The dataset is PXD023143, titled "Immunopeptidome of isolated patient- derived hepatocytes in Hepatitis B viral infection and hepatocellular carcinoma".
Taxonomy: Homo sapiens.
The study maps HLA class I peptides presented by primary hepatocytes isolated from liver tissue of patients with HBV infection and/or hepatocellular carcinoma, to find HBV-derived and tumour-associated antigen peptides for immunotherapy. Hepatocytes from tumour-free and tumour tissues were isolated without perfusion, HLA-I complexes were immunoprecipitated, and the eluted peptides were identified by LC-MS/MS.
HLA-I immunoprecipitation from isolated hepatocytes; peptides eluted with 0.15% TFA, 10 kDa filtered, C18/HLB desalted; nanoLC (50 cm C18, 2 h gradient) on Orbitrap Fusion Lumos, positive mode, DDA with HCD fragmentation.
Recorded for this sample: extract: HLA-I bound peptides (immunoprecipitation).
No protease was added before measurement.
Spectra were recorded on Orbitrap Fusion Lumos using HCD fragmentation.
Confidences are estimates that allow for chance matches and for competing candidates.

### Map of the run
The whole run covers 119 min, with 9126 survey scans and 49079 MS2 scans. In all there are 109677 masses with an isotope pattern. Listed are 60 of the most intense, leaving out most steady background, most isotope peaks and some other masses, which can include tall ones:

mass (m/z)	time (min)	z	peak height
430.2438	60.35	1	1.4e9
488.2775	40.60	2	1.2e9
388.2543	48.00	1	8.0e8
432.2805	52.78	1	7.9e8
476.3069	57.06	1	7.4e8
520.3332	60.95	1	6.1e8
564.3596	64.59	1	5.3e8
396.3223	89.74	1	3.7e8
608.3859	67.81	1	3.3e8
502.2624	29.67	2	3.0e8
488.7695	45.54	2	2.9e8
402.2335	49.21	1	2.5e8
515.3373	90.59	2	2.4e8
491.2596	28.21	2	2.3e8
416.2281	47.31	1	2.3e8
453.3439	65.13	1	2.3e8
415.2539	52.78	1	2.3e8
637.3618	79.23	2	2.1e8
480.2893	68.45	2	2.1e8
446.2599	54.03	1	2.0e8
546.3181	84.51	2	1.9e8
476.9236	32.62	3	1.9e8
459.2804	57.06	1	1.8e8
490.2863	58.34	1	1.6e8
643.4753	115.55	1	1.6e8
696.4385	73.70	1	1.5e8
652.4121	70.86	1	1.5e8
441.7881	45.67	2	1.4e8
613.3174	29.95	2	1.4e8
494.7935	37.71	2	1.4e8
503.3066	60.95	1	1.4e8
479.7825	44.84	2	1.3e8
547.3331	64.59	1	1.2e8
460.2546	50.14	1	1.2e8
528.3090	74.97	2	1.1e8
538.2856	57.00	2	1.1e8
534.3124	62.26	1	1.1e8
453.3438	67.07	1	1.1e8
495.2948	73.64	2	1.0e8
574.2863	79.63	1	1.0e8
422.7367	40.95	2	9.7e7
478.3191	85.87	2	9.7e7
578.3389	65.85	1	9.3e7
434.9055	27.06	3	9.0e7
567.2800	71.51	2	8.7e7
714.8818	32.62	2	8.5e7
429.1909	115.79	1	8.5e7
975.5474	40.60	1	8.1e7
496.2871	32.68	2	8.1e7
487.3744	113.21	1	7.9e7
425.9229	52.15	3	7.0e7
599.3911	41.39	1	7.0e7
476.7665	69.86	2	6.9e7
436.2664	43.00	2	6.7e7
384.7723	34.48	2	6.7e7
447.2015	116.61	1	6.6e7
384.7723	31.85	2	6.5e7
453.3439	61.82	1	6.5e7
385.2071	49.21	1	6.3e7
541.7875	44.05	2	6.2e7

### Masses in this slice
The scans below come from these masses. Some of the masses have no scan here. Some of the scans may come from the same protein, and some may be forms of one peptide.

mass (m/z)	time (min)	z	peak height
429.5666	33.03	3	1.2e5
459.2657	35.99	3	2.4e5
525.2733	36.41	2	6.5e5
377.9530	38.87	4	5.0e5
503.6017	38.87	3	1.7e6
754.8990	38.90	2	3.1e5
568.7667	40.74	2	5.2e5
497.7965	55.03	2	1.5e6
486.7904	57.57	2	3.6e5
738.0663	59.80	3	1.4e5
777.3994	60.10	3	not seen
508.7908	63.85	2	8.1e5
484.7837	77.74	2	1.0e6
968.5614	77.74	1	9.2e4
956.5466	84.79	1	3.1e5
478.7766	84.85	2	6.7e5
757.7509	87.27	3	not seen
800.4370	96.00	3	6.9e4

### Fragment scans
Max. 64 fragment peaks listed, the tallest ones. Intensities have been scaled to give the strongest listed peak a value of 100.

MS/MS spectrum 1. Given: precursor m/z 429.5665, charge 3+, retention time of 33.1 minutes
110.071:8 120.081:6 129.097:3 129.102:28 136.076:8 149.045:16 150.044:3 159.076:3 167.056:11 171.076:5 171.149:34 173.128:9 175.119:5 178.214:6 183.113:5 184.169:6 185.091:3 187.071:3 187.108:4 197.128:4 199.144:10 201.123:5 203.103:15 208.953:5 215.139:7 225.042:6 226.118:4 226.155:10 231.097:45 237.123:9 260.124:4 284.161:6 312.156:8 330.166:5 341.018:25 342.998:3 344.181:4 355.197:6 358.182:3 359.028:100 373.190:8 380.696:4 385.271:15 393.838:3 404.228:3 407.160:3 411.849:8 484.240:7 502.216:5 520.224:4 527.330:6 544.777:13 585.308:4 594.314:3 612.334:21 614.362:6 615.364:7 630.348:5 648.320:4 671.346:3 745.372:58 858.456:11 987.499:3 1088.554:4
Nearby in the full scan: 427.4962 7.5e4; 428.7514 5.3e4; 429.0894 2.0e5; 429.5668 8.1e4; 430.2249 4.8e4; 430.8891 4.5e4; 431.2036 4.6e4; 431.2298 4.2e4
Matched peaks:
520.224	y4+
648.320	y5+ +K
745.372	y6+ +P
373.190	y6++
858.456	y7+ +I
987.499	y8+ +E
1088.554	y9+ +T
544.777	y9++
594.314	y10++ +V
199.144	b2+ +VV
502.216	y4-H2O+
585.308	y10-H2O++
171.149	a2+
312.156	internal VTE-H2O
330.166	internal VTE
344.181	internal TEI
355.197	internal PKE
484.240	internal PKEE
612.334	internal PKEEK
Ranked matches: {"VVTEIPKEEKD": "almost certain, 99%"}
From: 60 kDa heat shock protein, mitochondrial (HSPD1, P10809)

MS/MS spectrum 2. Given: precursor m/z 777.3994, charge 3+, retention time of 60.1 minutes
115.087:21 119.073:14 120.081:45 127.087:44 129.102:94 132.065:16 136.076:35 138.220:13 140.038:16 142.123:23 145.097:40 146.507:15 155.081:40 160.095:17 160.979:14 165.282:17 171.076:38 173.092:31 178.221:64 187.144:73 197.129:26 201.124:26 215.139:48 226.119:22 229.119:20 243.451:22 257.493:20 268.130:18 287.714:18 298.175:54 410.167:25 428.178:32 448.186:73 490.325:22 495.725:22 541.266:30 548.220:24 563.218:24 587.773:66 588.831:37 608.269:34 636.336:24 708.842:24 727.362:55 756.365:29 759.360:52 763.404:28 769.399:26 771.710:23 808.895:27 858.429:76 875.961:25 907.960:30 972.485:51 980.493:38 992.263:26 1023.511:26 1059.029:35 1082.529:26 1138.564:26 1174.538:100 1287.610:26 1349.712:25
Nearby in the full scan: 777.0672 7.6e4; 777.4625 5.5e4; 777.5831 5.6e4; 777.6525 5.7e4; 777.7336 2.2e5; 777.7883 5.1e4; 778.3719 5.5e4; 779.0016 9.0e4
Matched peaks:
448.186	y5+
563.218	y6+ +D
1174.538	y11+
587.773	y11++
708.842	y13++ +EI
759.360	y14++ +T
808.895	y15++ +V
858.429	y16++ +V
907.960	y17++ +V
972.485	y18++ +E
215.139	b2+ +LT
727.362	y14-CH4SO++
875.961	y17-CH4SO++
197.129	b2-H2O+
298.175	b3-H2O+
187.144	a2+
Ranked matches: {"LTTAEVVVTEIPKEEKDPGM(+15.99)GA": "almost certain, 99%"}
From: 60 kDa heat shock protein, mitochondrial (HSPD1, P10809)

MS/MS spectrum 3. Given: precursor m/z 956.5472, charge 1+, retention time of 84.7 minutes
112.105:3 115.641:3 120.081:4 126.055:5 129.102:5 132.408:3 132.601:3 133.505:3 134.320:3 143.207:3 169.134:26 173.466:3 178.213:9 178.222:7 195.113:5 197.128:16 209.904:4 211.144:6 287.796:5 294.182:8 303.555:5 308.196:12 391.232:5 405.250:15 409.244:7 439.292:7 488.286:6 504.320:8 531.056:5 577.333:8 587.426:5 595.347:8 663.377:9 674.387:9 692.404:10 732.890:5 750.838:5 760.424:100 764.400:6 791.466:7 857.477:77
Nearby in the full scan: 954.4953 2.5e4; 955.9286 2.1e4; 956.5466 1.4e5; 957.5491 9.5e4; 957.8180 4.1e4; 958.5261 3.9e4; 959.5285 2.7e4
Matched peaks:
663.377	y6+
760.424	y7+ +P
857.477	y8+ +P
197.128	b2+ +VP
294.182	b3+ +P
391.232	b4+ +P
504.320	b5+ +L
692.404	b7+ +TS
791.466	b8+ +V
674.387	b7-H2O+
169.134	a2+
195.113	internal PP
211.144	internal PL
308.196	internal PPL
405.250	internal PPPL
409.244	internal PPLT
595.347	internal PPLTSV
120.081	immonium F
Ranked matches: {"VPPPLTSVF": "almost certain, 99%"}
From: Nuclear pore complex protein Nup98-Nup96 (NUP98, P52948)

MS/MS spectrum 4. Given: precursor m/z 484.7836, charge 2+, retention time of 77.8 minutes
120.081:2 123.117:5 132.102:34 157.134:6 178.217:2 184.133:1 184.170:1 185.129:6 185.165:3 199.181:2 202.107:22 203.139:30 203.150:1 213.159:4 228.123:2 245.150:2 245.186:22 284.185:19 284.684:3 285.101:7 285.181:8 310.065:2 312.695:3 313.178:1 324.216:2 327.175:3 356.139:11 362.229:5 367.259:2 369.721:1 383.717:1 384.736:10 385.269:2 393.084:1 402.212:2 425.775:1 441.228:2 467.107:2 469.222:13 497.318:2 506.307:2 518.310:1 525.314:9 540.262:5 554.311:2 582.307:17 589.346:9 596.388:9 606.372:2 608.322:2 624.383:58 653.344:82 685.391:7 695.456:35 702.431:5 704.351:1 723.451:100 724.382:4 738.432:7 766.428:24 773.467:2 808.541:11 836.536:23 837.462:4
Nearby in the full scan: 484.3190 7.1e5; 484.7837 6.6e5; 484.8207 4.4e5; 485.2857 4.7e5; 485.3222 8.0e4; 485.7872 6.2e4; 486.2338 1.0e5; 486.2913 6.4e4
Matched peaks:
132.102	y1+ +L
203.139	y2+ +A
285.101	b2+ +M(+15.99)H
356.139	b3+ +A
469.222	b4+ +L
582.307	b5+ +L
653.344	b6+ +A
327.175	b6++
766.428	b7+ +I
383.717	b7++
837.462	b8+ +A
185.129	y2-H2O+
518.310	b5-CH4SO+
589.346	b6-CH4SO+
702.431	b7-CH4SO+
773.467	b8-CH4SO+
441.228	a4+
554.311	a5+
738.432	a7+
Ranked matches: {"M(+15.99)HALLAIAL": "almost certain, 99%"}
From: Eukaryotic translation initiation factor 3 subunit L (EIF3L, Q9Y262)

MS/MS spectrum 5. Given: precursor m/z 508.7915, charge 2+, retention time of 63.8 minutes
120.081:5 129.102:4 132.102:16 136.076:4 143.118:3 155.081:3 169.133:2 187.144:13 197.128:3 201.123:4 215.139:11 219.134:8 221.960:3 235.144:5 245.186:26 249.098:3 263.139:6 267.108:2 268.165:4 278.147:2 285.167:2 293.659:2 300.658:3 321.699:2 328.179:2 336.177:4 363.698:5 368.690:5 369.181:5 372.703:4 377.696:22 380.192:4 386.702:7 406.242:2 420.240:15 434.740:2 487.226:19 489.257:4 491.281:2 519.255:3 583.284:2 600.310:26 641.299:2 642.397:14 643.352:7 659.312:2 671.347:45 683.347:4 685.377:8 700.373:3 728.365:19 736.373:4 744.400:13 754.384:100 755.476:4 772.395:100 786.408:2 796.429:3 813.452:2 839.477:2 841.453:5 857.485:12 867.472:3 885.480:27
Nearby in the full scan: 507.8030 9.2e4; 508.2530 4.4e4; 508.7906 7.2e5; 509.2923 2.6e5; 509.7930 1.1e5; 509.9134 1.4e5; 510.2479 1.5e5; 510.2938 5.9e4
Matched peaks:
132.102	y1+ +L
245.186	y2+ +L
285.167	b2+ +QR
487.226	b4+ +SD
600.310	b5+ +I
300.658	b5++
671.347	b6+ +A
336.177	b6++
772.395	b7+ +T
386.702	b7++
885.480	b8+ +L
583.284	b5-NH3+
754.384	b7-H2O+
377.696	b7-H2O++
867.472	b8-H2O+
643.352	a6+
744.400	a7+
857.485	a8+
187.144	internal TL-CO
197.128	internal TL-H2O
215.139	internal TL
Ranked matches: {"QRSDIATLL": "almost certain, 99%"}
From: Ubiquitin carboxyl-terminal hydrolase 15 (USP15, Q9Y4E8)

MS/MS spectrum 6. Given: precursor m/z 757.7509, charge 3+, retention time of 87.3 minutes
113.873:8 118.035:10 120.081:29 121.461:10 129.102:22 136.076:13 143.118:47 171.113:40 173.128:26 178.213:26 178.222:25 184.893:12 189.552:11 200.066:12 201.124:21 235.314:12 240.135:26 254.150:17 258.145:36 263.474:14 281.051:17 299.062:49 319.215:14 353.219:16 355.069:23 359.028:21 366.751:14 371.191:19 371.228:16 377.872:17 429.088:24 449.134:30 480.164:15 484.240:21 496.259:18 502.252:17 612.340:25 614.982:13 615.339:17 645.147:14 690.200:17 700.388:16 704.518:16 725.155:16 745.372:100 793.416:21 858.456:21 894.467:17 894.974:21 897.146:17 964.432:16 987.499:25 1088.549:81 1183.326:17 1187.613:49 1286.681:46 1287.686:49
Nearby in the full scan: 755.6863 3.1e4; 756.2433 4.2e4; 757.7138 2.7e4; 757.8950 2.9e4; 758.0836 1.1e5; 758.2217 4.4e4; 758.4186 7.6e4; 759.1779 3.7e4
Relative to scan 1, the neutral mass is about 984.55 Da heavier. Recurring here: that scan's y6+, y7+, y8+ and y9+.
Matched peaks:
745.372	y6+
858.456	y7+ +I
987.499	y8+ +E
1088.549	y9+ +T
1187.613	y10+ +V
1286.681	y11+ +V
793.416	y14++ +AEV
894.467	y16++ +TT
171.113	b2+ +VA
258.145	b3+ +S
371.228	b4+ +L
240.135	b3-H2O+
353.219	b4-H2O+
143.118	a2+
484.240	internal PKEE
894.974	y16++ M+1
1287.686	y11+ M+1
Ranked matches: {"VASLLTTAEVVVTEIPKEEKD": "almost certain, 99%"}
From: 60 kDa heat shock protein, mitochondrial (HSPD1, P10809)

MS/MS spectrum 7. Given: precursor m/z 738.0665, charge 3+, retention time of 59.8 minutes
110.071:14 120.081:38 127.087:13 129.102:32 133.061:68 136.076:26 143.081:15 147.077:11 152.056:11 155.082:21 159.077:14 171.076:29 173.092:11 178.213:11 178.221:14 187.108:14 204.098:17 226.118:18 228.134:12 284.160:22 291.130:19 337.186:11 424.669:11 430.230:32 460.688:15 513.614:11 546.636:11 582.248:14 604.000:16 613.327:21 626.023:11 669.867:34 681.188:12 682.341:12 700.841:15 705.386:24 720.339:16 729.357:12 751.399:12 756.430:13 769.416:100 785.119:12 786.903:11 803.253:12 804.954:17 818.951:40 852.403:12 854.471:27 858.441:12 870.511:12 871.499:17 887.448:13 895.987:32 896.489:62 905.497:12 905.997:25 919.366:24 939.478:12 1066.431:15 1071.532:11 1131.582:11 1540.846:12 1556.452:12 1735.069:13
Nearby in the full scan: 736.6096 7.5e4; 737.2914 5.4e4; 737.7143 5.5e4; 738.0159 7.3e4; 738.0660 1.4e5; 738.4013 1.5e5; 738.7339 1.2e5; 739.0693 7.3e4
Matched peaks:
133.061	y1+ +N
204.098	y2+ +A
291.130	y3+ +S
870.511	b8+
613.327	b11++ +PEE
669.867	b12++ +I
705.386	b13++ +A
769.416	b14++ +Q
818.951	b15++ +V
854.471	b16++ +A
120.081	b2-H2O++
228.134	b4-NH3++
895.987	b17-H2O++
896.489	b17-NH3++
155.082	internal AT-H2O
159.077	internal SA
173.092	internal AT
Ranked matches: {"KQSKPVTTPEEIAQVATISAN": "almost certain, 99%"}
From: 60 kDa heat shock protein, mitochondrial (HSPD1, P10809)

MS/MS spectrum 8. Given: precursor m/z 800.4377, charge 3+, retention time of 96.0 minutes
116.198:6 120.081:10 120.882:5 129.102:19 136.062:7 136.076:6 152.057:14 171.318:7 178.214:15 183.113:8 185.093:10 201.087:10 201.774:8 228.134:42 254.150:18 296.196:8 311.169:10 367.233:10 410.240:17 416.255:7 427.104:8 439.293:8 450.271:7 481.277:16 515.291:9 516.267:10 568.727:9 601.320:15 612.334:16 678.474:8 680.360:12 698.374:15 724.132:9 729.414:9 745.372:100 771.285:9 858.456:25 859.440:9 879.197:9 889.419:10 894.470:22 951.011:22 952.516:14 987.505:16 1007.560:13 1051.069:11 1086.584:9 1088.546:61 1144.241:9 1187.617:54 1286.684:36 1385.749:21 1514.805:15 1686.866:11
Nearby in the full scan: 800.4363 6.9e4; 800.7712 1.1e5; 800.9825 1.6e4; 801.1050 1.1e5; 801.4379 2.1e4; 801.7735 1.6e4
Compared with scan 6, this peptide measures about 128.06 Da heavier. Recurring here: that scan's y6+, y7+, y8+, y9+, y10+, y11+ and y16++.
Matched peaks:
745.372	y6+
858.456	y7+ +I
987.505	y8+ +E
1088.546	y9+ +T
1187.617	y10+ +V
1286.684	y11+ +V
1385.749	y12+ +V
1514.805	y13+ +E
1686.866	y15+ +TA
894.470	y16++ +T
951.011	y17++ +L
1007.560	y18++ +L
1051.069	y19++ +S
1086.584	y20++ +A
228.134	b3+ +AGV
481.277	b6-H2O+
201.087	internal AE
612.334	internal PKEEK
Ranked matches: {"AGVASLLTTAEVVVTEIPKEEKD": "almost certain, 99%"}
From: 60 kDa heat shock protein, mitochondrial (HSPD1, P10809)

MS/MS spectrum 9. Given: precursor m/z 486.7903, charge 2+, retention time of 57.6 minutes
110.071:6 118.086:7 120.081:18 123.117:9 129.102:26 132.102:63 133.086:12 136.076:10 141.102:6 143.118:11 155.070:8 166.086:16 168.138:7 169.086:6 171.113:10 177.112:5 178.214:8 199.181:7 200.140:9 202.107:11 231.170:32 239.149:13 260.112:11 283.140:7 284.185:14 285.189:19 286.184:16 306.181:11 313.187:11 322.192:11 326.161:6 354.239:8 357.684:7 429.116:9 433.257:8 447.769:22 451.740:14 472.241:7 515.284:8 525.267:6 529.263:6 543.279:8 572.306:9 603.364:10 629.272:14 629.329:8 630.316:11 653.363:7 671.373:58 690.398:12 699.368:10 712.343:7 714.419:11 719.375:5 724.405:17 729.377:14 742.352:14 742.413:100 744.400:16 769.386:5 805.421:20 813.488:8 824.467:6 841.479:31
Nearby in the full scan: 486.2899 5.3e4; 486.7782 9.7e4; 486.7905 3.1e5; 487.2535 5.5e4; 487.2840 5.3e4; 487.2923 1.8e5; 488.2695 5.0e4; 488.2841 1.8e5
Matched peaks:
132.102	y1+ +L
231.170	y2+ +V
200.140	b2+ +AK
515.284	b5+ +LSD
572.306	b6+ +G
671.373	b7+ +V
742.413	b8+ +A
841.479	b9+ +V
653.363	b7-H2O+
724.405	b8-H2O+
714.419	a8+
813.488	a9+
Ranked matches: {"AKLSDGVAVL": "highly likely, 95%"}
From: 60 kDa heat shock protein, mitochondrial (HSPD1, P10809)

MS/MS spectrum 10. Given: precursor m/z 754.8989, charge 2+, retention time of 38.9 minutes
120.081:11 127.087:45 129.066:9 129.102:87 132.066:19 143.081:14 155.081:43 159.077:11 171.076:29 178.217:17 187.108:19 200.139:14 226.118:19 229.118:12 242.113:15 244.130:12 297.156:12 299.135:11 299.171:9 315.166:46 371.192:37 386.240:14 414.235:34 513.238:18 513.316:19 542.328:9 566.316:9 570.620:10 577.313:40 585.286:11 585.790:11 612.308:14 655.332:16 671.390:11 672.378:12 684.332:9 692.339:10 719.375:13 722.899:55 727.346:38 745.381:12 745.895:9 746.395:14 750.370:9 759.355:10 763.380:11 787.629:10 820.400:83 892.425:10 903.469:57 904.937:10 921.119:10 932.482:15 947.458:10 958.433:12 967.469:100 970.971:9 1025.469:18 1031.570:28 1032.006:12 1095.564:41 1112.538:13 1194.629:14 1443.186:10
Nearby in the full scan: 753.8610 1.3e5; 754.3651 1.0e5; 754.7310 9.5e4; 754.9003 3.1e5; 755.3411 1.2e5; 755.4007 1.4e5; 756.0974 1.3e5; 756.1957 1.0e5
Matched peaks:
577.313	y5+
692.339	y6+ +D
763.380	y7+ +A
820.400	y8+ +G
967.469	y9+ +F
1095.564	y10+ +K
1194.629	y11+ +V
655.332	y12++ +D
719.375	y13++ +K
200.139	b2+ +AK
315.166	b3+ +D
414.235	b4+ +V
542.328	b5+ +K
932.482	b9+
672.378	b13++
513.316	y5-CH4SO+
903.469	y9-CH4SO+
1031.570	y10-CH4SO+
297.156	b3-H2O+
671.390	b6-H2O+
386.240	a4+
722.899	parent-CH4SO++
745.895	parent-H2O++
746.395	parent-NH3++
120.081	immonium F
Ranked matches: {"AKDVKFGADARALM(+15.99)": "almost certain, 99%"}
From: 60 kDa heat shock protein, mitochondrial (HSPD1, P10809)

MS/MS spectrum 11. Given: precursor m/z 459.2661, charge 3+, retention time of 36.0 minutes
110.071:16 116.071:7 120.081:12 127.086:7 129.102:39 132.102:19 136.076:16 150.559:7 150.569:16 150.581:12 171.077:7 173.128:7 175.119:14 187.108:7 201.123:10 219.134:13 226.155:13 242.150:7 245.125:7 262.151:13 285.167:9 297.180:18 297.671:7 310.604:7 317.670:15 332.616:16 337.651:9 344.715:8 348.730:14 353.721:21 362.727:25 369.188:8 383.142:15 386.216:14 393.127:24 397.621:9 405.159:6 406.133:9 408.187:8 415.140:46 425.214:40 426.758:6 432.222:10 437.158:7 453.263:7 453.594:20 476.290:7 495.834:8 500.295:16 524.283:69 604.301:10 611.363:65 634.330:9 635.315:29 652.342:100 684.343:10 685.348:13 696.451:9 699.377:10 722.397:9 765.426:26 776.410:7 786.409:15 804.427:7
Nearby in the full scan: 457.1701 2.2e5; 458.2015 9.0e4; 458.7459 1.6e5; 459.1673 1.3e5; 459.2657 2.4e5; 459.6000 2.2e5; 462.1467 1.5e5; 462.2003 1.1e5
Matched peaks:
175.119	y1+ +R
262.151	y2+ +S
425.214	y3+ +Y
524.283	y4+ +V
652.342	y5+ +Q
765.426	y6+ +I
285.167	b2+ +QR
386.216	b3+ +T
611.363	b5+ +PK
362.727	b6++ +I
426.758	b7++ +Q
476.290	b8++ +V
245.125	y2-NH3+
408.187	y3-NH3+
634.330	y5-H2O+
635.315	y5-NH3+
317.670	y5-H2O++
369.188	b3-NH3+
297.180	b5-H2O++
297.671	b5-NH3++
353.721	b6-H2O++
453.263	parent-H2O+++
453.594	parent-NH3+++
226.155	internal PK
242.150	internal IQ
136.076	immonium Y
Ranked matches: {"QRTPKIQVYSR": "almost certain, 99%"}
From: Beta-2-microglobulin (B2M, P61769)

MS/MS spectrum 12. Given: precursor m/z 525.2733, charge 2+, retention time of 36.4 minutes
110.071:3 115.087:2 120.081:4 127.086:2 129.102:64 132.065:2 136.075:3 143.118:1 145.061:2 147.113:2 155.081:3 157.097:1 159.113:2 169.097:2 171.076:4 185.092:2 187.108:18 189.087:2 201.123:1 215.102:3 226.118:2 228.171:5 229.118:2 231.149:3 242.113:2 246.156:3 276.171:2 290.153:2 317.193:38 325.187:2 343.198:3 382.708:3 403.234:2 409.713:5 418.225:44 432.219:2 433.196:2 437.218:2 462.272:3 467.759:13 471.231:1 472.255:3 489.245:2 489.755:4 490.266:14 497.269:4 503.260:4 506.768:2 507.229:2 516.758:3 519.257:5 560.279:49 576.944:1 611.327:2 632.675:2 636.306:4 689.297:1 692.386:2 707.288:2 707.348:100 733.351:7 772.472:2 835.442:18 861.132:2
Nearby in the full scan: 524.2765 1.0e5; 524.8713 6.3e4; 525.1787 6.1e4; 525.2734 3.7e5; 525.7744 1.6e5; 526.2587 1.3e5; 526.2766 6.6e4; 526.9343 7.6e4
Matched peaks:
246.156	y2+ +RA
317.193	y3+ +A
432.219	y4+ +D
503.260	y5+ +A
560.279	y6+ +G
707.348	y7+ +F
835.442	y8+ +K
418.225	y8++
467.759	y9++ +V
215.102	b2+ +DV
343.198	b3+ +K
490.266	b4+ +F
733.351	b7+ +GAD
409.713	y8-NH3++
325.187	b3-H2O+
472.255	b4-H2O+
187.108	a2+
462.272	a4+
516.758	parent-NH3++
228.171	internal VK
276.171	internal KF
120.081	immonium F
Ranked matches: {"DVKFGADARA": "almost certain, 99%"}
From: 60 kDa heat shock protein, mitochondrial (HSPD1, P10809)

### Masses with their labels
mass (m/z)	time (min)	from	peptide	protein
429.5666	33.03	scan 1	VVTEIPKEEKD	HSPD1
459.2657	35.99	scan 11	QRTPKIQVYSR	B2M
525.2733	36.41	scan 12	DVKFGADARA	HSPD1
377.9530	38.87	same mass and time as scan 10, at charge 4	AKDVKFGADARALM(+15.99)	HSPD1
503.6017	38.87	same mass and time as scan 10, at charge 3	AKDVKFGADARALM(+15.99)	HSPD1
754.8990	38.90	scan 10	AKDVKFGADARALM(+15.99)	HSPD1
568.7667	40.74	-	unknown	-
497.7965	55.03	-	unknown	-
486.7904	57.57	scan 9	AKLSDGVAVL	HSPD1
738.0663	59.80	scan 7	KQSKPVTTPEEIAQVATISAN	HSPD1
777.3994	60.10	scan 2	LTTAEVVVTEIPKEEKDPGM(+15.99)GA	HSPD1
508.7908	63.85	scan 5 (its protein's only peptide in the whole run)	QRSDIATLL	USP15 (rests on one peptide)
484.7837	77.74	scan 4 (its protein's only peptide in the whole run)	M(+15.99)HALLAIAL	EIF3L (rests on one peptide)
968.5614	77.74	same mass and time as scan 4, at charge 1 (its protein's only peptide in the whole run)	M(+15.99)HALLAIAL	EIF3L (rests on one peptide)
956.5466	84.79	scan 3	VPPPLTSVF	NUP98
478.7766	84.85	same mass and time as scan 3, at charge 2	VPPPLTSVF	NUP98
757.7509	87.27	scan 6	VASLLTTAEVVVTEIPKEEKD	HSPD1
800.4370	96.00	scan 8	AGVASLLTTAEVVVTEIPKEEKD	HSPD1

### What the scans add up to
- Scans 1, 2, 6, 7, 8, 9, 10 and 12: 8 peptides of 60 kDa heat shock protein, mitochondrial (HSPD1, P10809). These scans cover residues 27-40, 157-177, 395-404 and 533-560 of its 573 residues.